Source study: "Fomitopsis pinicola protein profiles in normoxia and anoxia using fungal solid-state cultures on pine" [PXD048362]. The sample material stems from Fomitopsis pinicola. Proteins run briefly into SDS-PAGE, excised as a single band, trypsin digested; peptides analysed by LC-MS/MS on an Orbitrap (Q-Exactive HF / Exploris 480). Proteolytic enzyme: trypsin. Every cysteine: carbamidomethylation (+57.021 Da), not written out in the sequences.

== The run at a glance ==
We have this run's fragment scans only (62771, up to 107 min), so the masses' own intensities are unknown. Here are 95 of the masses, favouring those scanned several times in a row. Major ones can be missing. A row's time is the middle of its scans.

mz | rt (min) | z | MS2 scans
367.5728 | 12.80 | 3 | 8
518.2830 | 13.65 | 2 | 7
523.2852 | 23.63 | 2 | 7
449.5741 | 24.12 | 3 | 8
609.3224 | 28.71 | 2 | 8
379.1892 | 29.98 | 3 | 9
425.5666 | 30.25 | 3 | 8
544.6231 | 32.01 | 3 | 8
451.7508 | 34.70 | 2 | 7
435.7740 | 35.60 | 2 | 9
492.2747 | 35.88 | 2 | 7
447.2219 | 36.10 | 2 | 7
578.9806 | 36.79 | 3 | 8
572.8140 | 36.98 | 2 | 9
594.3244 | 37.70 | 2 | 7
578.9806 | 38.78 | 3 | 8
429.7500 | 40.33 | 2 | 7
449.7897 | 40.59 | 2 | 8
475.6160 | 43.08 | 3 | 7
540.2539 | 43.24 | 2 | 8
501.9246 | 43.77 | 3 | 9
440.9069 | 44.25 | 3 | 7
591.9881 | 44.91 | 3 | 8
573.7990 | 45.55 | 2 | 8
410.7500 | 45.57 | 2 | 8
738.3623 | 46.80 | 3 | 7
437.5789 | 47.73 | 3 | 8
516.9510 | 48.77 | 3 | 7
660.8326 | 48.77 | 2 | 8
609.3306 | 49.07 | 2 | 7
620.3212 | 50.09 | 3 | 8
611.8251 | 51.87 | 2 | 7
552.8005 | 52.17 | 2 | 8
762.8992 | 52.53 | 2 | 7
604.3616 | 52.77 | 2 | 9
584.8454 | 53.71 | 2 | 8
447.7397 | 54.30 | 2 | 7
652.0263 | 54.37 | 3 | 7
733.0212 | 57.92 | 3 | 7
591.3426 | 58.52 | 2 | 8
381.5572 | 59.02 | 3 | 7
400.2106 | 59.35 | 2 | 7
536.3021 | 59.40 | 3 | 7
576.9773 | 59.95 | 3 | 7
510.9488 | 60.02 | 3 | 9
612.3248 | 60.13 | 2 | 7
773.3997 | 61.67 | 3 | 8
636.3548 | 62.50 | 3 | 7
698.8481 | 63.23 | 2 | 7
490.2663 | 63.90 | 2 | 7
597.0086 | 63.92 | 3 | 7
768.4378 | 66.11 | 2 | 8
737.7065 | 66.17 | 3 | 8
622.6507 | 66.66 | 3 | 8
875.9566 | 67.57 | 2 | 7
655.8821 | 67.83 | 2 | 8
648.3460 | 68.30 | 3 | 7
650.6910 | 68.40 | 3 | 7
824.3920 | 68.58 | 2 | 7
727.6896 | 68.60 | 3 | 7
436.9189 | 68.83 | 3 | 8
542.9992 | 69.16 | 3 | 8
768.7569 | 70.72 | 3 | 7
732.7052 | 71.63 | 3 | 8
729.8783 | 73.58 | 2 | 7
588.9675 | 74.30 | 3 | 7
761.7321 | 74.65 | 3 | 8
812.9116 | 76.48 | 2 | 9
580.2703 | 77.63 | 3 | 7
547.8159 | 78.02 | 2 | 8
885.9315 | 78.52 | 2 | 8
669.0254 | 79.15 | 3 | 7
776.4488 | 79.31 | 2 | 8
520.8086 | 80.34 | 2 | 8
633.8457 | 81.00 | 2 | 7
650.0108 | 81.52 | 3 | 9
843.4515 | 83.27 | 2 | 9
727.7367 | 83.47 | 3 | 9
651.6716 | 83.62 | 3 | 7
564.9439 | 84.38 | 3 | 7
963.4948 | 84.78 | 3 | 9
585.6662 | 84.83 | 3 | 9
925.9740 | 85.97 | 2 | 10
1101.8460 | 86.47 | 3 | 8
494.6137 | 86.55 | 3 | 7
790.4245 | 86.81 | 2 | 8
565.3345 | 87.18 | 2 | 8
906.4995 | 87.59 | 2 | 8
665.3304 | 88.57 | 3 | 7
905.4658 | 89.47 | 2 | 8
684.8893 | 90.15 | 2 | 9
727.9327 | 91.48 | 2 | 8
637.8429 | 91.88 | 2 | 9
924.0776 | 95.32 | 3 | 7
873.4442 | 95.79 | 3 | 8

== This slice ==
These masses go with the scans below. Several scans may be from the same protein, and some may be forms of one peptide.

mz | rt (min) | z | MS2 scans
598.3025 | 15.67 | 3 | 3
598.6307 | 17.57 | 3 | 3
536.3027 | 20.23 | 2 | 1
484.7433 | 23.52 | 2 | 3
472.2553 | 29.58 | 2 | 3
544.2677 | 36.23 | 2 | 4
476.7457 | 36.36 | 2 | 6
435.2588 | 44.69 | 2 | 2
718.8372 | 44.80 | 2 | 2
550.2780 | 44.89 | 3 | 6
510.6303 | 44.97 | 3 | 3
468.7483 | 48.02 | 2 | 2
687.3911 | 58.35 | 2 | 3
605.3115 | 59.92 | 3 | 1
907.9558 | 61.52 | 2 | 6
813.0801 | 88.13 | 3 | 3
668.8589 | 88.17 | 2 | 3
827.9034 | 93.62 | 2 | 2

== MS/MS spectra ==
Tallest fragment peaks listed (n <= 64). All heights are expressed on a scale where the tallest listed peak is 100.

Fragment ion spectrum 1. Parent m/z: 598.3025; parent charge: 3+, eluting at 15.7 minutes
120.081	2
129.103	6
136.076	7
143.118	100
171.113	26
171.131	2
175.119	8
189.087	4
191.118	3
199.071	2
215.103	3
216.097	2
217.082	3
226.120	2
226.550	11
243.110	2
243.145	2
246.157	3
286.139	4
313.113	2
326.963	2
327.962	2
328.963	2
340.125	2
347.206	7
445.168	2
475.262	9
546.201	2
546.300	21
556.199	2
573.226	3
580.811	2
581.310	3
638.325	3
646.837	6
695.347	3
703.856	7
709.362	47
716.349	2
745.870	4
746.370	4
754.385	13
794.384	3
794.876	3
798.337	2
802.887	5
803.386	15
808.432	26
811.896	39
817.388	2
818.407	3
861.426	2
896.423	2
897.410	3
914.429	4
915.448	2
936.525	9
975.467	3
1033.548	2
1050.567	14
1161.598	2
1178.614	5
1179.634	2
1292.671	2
ID: AVDTNNQNKVYAQTAR (confidence 99%)
Fragment annotation: 136.076 = immonium Y, 143.118 = a2, 171.113 = b2, 175.119 = y1, 189.087 = DT-CO internal, 199.071 = DT-H2O internal, 215.103 = VD internal, 216.097 = TN internal, 217.082 = DT internal, 243.110 = NQ internal, 243.145 = NK internal, 246.157 = y2, 286.139 = b3, 347.206 = y3, 445.168 = DTNN internal, 475.262 = y4, 546.300 = y5, 580.811 = y10-H2O++, 638.325 = y11-NH3++, 646.837 = y11++, 695.347 = y12-NH3++, 703.856 = y12++, 709.362 = y6, 745.870 = y13-NH3++, 746.370 = y13-NH3++ 13C, 754.385 = y13++, 802.887 = y14-H2O++, 803.386 = y14-NH3++, 808.432 = y7, 811.896 = y14++, 861.426 = y15++, 936.525 = y8, 1033.548 = y9-NH3, 1050.567 = y9, 1161.598 = y10-NH3, 1292.671 = y11

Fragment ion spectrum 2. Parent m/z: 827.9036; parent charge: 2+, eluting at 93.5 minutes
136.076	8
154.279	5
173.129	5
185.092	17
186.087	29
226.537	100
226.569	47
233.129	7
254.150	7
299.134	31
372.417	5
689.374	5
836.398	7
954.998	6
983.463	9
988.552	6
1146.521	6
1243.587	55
ID: no confident match

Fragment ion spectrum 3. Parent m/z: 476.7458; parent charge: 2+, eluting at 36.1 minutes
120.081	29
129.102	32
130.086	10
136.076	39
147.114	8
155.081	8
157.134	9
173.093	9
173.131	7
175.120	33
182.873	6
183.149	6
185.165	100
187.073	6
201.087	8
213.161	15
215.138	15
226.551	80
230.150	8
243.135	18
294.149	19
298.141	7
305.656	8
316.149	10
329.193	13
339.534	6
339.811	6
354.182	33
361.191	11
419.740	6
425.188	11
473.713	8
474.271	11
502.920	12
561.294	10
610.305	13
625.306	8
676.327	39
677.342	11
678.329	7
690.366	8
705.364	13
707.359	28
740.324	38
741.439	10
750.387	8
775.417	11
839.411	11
ID: LVDSLMM[Oxidation]K (confidence 95%)
Fragment annotation: 129.102 = y1-H2O, 130.086 = y1-NH3, 147.114 = y1, 185.165 = a2, 213.161 = b2, 230.150 = y2-CH4SO, 294.149 = y2, 298.141 = DSL-H2O internal, 316.149 = DSL internal, 361.191 = y3-CH4SO, 425.188 = y3, 625.306 = y5, 740.324 = y6, 839.411 = y7

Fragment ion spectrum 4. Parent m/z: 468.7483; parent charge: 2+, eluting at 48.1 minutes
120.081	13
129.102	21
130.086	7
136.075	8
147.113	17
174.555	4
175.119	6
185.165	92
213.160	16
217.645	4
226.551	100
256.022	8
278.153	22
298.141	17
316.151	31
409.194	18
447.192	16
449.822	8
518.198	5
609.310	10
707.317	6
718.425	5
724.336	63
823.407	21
Against scan 3, this peptide measures about 16.00 Da lighter. The peaks in common include scan 3's b2 and y1. Moved by the same mass: that scan's y2 to 278.153, y3 to 409.194, y5 to 609.310, y6 to 724.336, y7 to 823.407.
ID: LVDSLMMK (confidence 99%)
Fragment annotation: 129.102 = y1-H2O, 130.086 = y1-NH3, 147.113 = y1, 185.165 = a2, 213.160 = b2, 278.153 = y2, 298.141 = DSL-H2O internal, 316.151 = DSL internal, 409.194 = y3, 447.192 = DSLM internal, 609.310 = y5, 707.317 = y6-NH3, 724.336 = y6, 823.407 = y7

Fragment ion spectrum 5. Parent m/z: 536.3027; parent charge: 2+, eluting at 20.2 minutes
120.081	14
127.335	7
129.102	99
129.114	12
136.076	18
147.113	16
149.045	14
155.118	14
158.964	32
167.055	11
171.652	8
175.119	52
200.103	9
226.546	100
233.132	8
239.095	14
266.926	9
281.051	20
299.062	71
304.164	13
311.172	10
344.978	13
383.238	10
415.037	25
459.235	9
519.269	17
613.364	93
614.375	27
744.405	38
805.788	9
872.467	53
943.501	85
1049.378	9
ID: KAQMPIVER (confidence 99%)
Fragment annotation: 129.114 = immonium R, 175.119 = y1, 304.164 = y2, 311.172 = b3-NH3, 459.235 = b4, 613.364 = y5, 744.405 = y6, 872.467 = y7, 943.501 = y8

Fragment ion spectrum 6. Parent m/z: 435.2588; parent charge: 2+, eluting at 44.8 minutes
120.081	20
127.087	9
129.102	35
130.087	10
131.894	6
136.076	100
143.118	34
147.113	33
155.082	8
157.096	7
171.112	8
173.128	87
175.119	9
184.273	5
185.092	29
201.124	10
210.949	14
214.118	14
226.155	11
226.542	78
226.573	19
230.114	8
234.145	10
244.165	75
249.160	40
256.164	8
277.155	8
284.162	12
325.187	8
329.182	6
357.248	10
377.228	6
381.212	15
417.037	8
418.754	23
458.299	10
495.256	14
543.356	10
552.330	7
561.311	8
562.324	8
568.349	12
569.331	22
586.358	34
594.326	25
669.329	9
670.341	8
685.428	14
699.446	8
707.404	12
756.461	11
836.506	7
ID: [Acetyl]-AAVQTLPK (confidence 99%)
Fragment annotation: 129.102 = y1-H2O, 130.087 = y1-NH3, 147.113 = y1, 157.096 = a2, 185.092 = b2, 226.155 = y2-H2O, 244.165 = y2, 256.164 = a3, 284.162 = b3, 329.182 = VQT internal, 357.248 = y3, 458.299 = y4, 495.256 = b5-H2O, 568.349 = y5-H2O, 569.331 = y5-NH3, 586.358 = y5, 685.428 = y6, 756.461 = y7

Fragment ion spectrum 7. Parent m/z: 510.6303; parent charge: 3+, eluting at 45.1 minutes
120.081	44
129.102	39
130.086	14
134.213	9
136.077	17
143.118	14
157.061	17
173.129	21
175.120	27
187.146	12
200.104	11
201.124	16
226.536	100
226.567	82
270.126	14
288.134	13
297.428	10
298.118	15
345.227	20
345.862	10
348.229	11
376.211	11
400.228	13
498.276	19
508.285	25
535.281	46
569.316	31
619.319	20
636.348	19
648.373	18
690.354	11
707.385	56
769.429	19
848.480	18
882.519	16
ID: RVNQAISLLTTGTR (confidence 99%)
Fragment annotation: 120.081 = b2-NH3++, 175.120 = y1, 376.211 = b7-H2O++, 498.276 = b4, 508.285 = y10-NH3++, 535.281 = y5, 569.316 = b5, 648.373 = y6, 769.429 = b7, 848.480 = y8, 882.519 = b8

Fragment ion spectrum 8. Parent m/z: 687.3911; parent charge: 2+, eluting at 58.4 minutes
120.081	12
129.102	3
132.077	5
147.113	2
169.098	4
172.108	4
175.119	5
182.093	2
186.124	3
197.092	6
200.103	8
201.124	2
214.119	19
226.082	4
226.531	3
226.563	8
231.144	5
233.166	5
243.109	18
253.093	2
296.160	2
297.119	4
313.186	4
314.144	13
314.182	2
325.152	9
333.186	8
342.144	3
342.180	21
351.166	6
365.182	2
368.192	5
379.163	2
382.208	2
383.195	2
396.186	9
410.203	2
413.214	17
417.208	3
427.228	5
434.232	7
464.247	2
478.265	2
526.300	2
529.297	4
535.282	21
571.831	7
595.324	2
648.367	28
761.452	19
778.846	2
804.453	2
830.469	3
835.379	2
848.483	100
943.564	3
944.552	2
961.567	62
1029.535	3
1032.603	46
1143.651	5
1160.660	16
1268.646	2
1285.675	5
Relative to scan 7, the neutral mass is about 156.10 Da lighter. Shared peaks include that scan's y1, y5, y6 and y8. Shifted by that mass: that scan's b4 to 342.180 (b3 here), b5 to 413.214 (b4 here).
ID: VNQAISLLTTGTR (confidence 99%)
Fragment annotation: 172.108 = QA-CO internal, 175.119 = y1, 186.124 = a2, 197.092 = b2-NH3, 200.103 = QA internal, 201.124 = IS internal, 214.119 = b2, 243.109 = NQ internal, 313.186 = QAI internal, 314.144 = NQA internal, 314.182 = a3, 325.152 = b3-NH3, 333.186 = y3, 342.180 = b3, 396.186 = b4-NH3, 413.214 = b4, 417.208 = y4-NH3, 427.228 = NQAI internal, 434.232 = y4, 526.300 = b5, 535.282 = y5, 571.831 = y11-H2O++, 595.324 = b6-H2O, 648.367 = y6, 761.452 = y7, 830.469 = y8-H2O, 848.483 = y8, 943.564 = y9-H2O, 961.567 = y9, 1032.603 = y10, 1160.660 = y11

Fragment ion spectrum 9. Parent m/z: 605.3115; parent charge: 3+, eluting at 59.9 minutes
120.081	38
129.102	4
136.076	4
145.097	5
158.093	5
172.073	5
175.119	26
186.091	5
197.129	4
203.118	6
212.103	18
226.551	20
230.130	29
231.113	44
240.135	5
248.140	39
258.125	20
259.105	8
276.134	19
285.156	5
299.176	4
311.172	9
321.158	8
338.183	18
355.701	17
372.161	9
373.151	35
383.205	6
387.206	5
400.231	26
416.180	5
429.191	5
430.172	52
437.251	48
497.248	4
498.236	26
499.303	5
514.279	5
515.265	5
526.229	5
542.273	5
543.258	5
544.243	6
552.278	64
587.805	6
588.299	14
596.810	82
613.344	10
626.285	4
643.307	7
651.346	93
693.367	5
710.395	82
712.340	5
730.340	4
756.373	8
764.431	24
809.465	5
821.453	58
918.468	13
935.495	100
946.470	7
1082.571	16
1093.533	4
ID: TANEQVSFQVPNVPAGR (confidence 99%)
Fragment annotation: 120.081 = immonium F, 145.097 = a2, 158.093 = y1-NH3, 175.119 = y1, 311.172 = VPN internal, 355.701 = y7++, 383.205 = y4-NH3, 400.231 = y4, 416.180 = b4, 499.303 = y5, 526.229 = b5-H2O, 544.243 = b5, 613.344 = y6, 626.285 = b6-NH3, 643.307 = b6, 693.367 = y7-NH3, 710.395 = y7, 730.340 = b7, 809.465 = y8
Further peaks fit a co-eluting peptide: QFNGLVDVYR (2+, m/z 605.81): 276.134 = b2, 338.183 = y2, 437.251 = y3, 552.278 = y4, 651.346 = y5, 764.431 = y6, 821.453 = y7, 935.495 = y8, 1082.571 = y9

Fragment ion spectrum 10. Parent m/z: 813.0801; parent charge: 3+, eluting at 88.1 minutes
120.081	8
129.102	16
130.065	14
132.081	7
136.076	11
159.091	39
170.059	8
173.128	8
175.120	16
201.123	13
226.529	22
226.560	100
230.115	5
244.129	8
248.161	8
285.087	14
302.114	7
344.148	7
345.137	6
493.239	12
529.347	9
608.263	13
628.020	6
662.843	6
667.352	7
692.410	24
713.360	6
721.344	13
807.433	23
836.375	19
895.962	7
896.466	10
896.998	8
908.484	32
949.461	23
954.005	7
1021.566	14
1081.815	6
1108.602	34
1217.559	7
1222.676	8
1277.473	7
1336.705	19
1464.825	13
ID: WDTQDVEVKDISLTDYIQIR (confidence 99%)
Fragment annotation: 136.076 = immonium Y, 159.091 = immonium W, 175.120 = y1, 302.114 = b2, 344.148 = DVE internal, 529.347 = y4, 692.410 = y5, 807.433 = y6, 908.484 = y7, 954.005 = y16++, 1021.566 = y8, 1108.602 = y9, 1336.705 = y11

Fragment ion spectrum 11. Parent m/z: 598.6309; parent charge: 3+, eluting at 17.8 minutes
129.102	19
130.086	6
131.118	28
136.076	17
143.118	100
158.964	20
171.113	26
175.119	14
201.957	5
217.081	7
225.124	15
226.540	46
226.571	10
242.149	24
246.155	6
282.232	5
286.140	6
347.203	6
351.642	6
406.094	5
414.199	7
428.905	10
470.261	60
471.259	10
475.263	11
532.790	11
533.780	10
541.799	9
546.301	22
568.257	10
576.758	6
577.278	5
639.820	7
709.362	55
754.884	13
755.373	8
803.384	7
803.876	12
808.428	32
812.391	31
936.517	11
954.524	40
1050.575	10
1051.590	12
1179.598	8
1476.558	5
ID: AVDTNNQ[Deamidated]NKVYAQTAR (confidence 35%); else AVDTN[Deamidated]NQNKVYAQTAR (confidence 30%); else AVDTNN[Deamidated]QNKVYAQTAR (confidence 25%); else AVDTNNQN[Deamidated]KVYAQTAR (confidence 5%)
The fragments leave the site open.
Fragment annotation, assuming the first: 136.076 = immonium Y, 143.118 = a2, 171.113 = b2, 175.119 = y1, 217.081 = DT internal, 246.155 = y2, 286.140 = b3, 347.203 = y3, 471.259 = Q[Deamidated]NKV internal, 475.263 = y4, 546.301 = y5, 709.362 = y6, 754.884 = y13++, 803.384 = y14-H2O++, 803.876 = y14-NH3++, 808.428 = y7, 812.391 = y14++, 936.517 = y8, 1050.575 = y9, 1179.598 = y10

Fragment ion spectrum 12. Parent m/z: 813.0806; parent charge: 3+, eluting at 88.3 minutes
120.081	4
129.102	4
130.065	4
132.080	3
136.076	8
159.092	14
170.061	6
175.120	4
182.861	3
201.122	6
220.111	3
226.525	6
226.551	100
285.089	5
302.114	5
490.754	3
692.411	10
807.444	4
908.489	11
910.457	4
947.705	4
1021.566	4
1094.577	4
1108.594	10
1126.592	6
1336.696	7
Same precursor as scan 10 and at about the same time. The peaks in common include that scan's b2, y1, y5, y6, y7, y8, y9 and y11.
ID: WDTQDVEVKDISLTDYIQIR (confidence 90%)
Fragment annotation: 136.076 = immonium Y, 159.092 = immonium W, 175.120 = y1, 302.114 = b2, 692.411 = y5, 807.444 = y6, 908.489 = y7, 1021.566 = y8, 1108.594 = y9, 1336.696 = y11

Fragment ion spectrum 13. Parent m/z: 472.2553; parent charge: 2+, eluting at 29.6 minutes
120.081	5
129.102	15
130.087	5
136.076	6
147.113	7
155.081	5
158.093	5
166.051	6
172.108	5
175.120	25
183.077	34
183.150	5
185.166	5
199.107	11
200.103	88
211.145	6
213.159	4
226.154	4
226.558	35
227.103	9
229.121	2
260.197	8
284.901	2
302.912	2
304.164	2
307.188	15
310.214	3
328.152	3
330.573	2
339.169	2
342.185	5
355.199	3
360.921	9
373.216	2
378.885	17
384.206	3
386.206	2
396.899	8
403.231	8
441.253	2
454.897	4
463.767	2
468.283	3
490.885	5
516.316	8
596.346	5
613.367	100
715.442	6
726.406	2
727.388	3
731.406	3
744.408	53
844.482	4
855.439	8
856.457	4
Relative to scan 5, the neutral mass is about 128.09 Da lighter. Recurring here: scan 5's y1, y2, y5 and y6.
ID: AQMPIVER (confidence 99%)
Fragment annotation: 158.093 = y1-NH3, 172.108 = a2, 175.120 = y1, 183.077 = b2-NH3, 183.150 = PI-CO internal, 185.166 = IV-CO internal, 200.103 = b2, 211.145 = PI internal, 213.159 = IV internal, 304.164 = y2, 307.188 = y5++, 310.214 = PIV internal, 342.185 = MPI internal, 386.206 = y3-NH3, 403.231 = y3, 441.253 = MPIV internal, 516.316 = y4, 596.346 = y5-NH3, 613.367 = y5, 726.406 = y6-H2O, 727.388 = y6-NH3, 744.408 = y6, 855.439 = y7-NH3

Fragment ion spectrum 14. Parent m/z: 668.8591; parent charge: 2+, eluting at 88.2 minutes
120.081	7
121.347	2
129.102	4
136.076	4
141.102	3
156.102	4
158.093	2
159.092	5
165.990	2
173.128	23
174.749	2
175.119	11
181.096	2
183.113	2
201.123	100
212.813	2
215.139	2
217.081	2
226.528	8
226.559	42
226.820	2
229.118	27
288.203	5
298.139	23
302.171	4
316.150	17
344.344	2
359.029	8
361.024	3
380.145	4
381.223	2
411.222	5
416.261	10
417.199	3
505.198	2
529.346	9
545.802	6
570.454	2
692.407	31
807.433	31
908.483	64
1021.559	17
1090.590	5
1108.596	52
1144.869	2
Against scan 10, this peptide measures about 1100.51 Da lighter. Shared peaks include scan 10's y1, y4, y5, y6, y7, y8 and y9.
ID: DISLTDYIQIR (confidence 99%)
Fragment annotation: 136.076 = immonium Y, 158.093 = y1-NH3, 175.119 = y1, 201.123 = a2, 215.139 = LT internal, 217.081 = TD internal, 229.118 = b2, 288.203 = y2, 298.139 = b3-H2O, 302.171 = SLT internal, 316.150 = b3, 380.145 = TDY internal, 411.222 = b4-H2O, 416.261 = y3, 417.199 = SLTD internal, 529.346 = y4, 545.802 = y9-H2O++, 692.407 = y5, 807.433 = y6, 908.483 = y7, 1021.559 = y8, 1090.590 = y9-H2O, 1108.596 = y9

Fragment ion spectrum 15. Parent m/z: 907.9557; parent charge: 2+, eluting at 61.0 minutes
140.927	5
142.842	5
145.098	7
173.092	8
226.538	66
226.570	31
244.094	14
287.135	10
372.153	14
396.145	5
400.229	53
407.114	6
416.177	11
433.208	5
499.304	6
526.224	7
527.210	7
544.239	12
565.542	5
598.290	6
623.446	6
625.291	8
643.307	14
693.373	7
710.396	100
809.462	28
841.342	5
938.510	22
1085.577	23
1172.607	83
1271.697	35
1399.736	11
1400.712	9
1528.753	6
Relative to scan 9, this peptide measures about 0.98 Da heavier. Shared peaks include that scan's b4, b5, b6, y4, y5, y7 and y8.
ID: TANEQVSFQ[Deamidated]VPNVPAGR (confidence 99%)
Fragment annotation: 145.098 = a2, 173.092 = b2, 244.094 = NE internal, 287.135 = b3, 372.153 = NEQ internal, 400.229 = y4, 416.177 = b4, 499.304 = y5, 526.224 = b5-H2O, 527.210 = b5-NH3, 544.239 = b5, 625.291 = b6-H2O, 643.307 = b6, 693.373 = y7-NH3, 710.396 = y7, 809.462 = y8, 938.510 = y9, 1085.577 = y10, 1172.607 = y11, 1271.697 = y12, 1399.736 = y13, 1528.753 = y14

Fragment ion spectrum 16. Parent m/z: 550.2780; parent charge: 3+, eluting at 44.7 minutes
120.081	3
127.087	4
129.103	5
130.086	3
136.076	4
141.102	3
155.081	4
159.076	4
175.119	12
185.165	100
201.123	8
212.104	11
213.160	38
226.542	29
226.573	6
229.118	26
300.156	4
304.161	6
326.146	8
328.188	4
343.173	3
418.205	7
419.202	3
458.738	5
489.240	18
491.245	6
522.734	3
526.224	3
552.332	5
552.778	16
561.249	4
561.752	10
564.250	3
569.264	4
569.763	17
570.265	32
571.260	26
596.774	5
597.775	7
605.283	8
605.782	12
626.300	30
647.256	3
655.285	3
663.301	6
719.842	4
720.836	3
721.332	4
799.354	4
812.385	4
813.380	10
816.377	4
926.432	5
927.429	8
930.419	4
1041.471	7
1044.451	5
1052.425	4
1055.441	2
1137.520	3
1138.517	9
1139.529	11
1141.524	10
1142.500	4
ID: LVLDAPNNWHANER (confidence 99%)
Fragment annotation: 175.119 = y1, 185.165 = a2, 213.160 = b2, 300.156 = LDA internal, 304.161 = y2, 326.146 = PNN internal, 328.188 = VLD internal, 418.205 = y3, 489.240 = y4, 569.264 = y9++, 626.300 = y5, 812.385 = y6, 1137.520 = y9

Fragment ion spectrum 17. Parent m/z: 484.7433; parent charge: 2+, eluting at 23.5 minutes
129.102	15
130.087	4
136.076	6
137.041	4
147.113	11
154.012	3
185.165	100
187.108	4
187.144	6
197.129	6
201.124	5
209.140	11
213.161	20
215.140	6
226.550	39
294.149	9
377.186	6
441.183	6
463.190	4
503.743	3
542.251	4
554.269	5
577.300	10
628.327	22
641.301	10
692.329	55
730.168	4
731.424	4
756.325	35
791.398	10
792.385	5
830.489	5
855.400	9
Against scan 3, the neutral mass is about 16.00 Da heavier. The peaks in common include that scan's b2, y1 and y2. Moved by the same mass: that scan's y3 to 441.183, y5 to 641.301, y6 to 756.325, y7 to 855.400.
ID: LVDSLM[Oxidation]M[Oxidation]K (confidence 99%)
Fragment annotation: 129.102 = y1-H2O, 130.087 = y1-NH3, 147.113 = y1, 185.165 = a2, 201.124 = SL internal, 213.161 = b2, 294.149 = y2, 377.186 = y3-CH4SO, 441.183 = y3, 463.190 = DSLM[Oxidation] internal, 554.269 = y4, 577.300 = y5-CH4SO, 641.301 = y5, 692.329 = y6-CH4SO, 756.325 = y6, 791.398 = y7-CH4SO, 855.400 = y7

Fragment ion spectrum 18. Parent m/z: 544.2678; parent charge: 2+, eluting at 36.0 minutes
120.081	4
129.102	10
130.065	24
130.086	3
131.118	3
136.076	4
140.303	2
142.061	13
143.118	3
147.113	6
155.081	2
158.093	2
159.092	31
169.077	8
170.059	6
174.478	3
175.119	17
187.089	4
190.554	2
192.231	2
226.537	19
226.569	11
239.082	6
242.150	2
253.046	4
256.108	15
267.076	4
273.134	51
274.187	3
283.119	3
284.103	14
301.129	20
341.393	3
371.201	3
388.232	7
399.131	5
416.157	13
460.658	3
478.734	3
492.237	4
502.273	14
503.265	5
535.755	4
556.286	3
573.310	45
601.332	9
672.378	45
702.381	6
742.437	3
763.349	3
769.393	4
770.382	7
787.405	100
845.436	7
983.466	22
ID: NWDVANNVR (confidence 99%)
Fragment annotation: 158.093 = y1-NH3, 159.092 = immonium W, 175.119 = y1, 273.134 = a2, 274.187 = y2, 283.119 = b2-H2O, 284.103 = b2-NH3, 301.129 = b2, 371.201 = y3-NH3, 388.232 = y3, 399.131 = b3-NH3, 416.157 = b3, 478.734 = y8-NH3++, 502.273 = y4, 535.755 = parent-NH3++, 556.286 = y5-NH3, 573.310 = y5, 672.378 = y6, 769.393 = y7-H2O, 770.382 = y7-NH3, 787.405 = y7

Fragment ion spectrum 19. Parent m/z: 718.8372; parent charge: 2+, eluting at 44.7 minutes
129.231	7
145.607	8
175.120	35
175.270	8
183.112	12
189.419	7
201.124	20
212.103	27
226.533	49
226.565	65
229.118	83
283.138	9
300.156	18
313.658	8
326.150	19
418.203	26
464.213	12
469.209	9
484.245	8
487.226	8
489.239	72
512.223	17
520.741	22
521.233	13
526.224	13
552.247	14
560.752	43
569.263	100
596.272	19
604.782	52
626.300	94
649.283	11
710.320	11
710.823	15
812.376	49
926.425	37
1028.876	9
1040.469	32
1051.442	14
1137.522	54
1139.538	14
Against scan 16, this peptide measures about 212.15 Da lighter. The peaks in common include scan 16's y1, y3, y4, y5, y6, y9 and y9++.
ID: LDAPNNWHANER (confidence 99%)
Fragment annotation: 175.120 = y1, 201.124 = a2, 212.103 = PN internal, 229.118 = b2, 283.138 = APN internal, 300.156 = b3, 418.203 = y3, 489.239 = y4, 512.223 = y8-NH3++, 520.741 = y8++, 560.752 = y9-NH3++, 569.263 = y9++, 596.272 = y10-NH3++, 604.782 = y10++, 626.300 = y5, 649.283 = PNNWH internal, 710.320 = parent-NH3++, 710.823 = parent-NH3++ 13C, 812.376 = y6, 926.425 = y7, 1040.469 = y8, 1137.522 = y9

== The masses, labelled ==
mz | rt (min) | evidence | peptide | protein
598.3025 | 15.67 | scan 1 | AVDTNNQNKVYAQTAR | Yeast cell wall synthesis Kre9/Knh1-like N-terminal domain-containing protein (S8DSU7)
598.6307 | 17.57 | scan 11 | AVDTNNQ[Deamidated]NKVYAQTAR (site uncertain) | Yeast cell wall synthesis Kre9/Knh1-like N-terminal domain-containing protein (S8DSU7)
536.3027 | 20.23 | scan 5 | KAQMPIVER | Small ribosomal subunit protein uS7 domain-containing protein (S8ECD5)
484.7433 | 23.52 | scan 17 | LVDSLM[Oxidation]M[Oxidation]K | Small ribosomal subunit protein uS7 domain-containing protein (S8ECD5)
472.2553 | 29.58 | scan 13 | AQMPIVER | Small ribosomal subunit protein uS7 domain-containing protein (S8ECD5)
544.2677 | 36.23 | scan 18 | NWDVANNVR | Yeast cell wall synthesis Kre9/Knh1-like N-terminal domain-containing protein (S8DSU7)
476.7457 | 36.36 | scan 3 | LVDSLMM[Oxidation]K | Small ribosomal subunit protein uS7 domain-containing protein (S8ECD5)
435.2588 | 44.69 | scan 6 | [Acetyl]-AAVQTLPK | Small ribosomal subunit protein uS7 domain-containing protein (S8ECD5)
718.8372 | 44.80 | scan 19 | LDAPNNWHANER | Yeast cell wall synthesis Kre9/Knh1-like N-terminal domain-containing protein (S8DSU7)
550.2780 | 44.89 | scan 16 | LVLDAPNNWHANER | Yeast cell wall synthesis Kre9/Knh1-like N-terminal domain-containing protein (S8DSU7)
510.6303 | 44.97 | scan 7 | RVNQAISLLTTGTR | Small ribosomal subunit protein uS7 domain-containing protein (S8ECD5)
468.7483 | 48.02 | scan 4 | LVDSLMMK | Small ribosomal subunit protein uS7 domain-containing protein (S8ECD5)
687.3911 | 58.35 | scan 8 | VNQAISLLTTGTR | Small ribosomal subunit protein uS7 domain-containing protein (S8ECD5)
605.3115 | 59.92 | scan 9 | TANEQVSFQVPNVPAGR | Yeast cell wall synthesis Kre9/Knh1-like N-terminal domain-containing protein (S8DSU7)
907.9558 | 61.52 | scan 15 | TANEQVSFQ[Deamidated]VPNVPAGR | Yeast cell wall synthesis Kre9/Knh1-like N-terminal domain-containing protein (S8DSU7)
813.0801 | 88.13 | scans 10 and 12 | WDTQDVEVKDISLTDYIQIR | Small ribosomal subunit protein uS7 domain-containing protein (S8ECD5)
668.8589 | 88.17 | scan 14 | DISLTDYIQIR | Small ribosomal subunit protein uS7 domain-containing protein (S8ECD5)
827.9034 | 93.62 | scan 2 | unknown | -

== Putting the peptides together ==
- Scans 1, 9, 11, 15, 16, 18 and 19: 5 peptides of Yeast cell wall synthesis Kre9/Knh1-like N-terminal domain-containing protein (FOMPIDRAFT_1025419, S8DSU7, Fomitopsis schrenkii). These scans cover residues 18-31, 63-88 and 93-108 of its 117 residues.
- Scans 3, 4, 5, 6, 7, 8, 10, 12, 13, 14 and 17: 8 peptides of Small ribosomal subunit protein uS7 domain-containing protein (FOMPIDRAFT_1022768, S8ECD5, Fomitopsis schrenkii). These scans cover residues 2-9, 24-43, 62-78 and 145-158 of its 203 residues.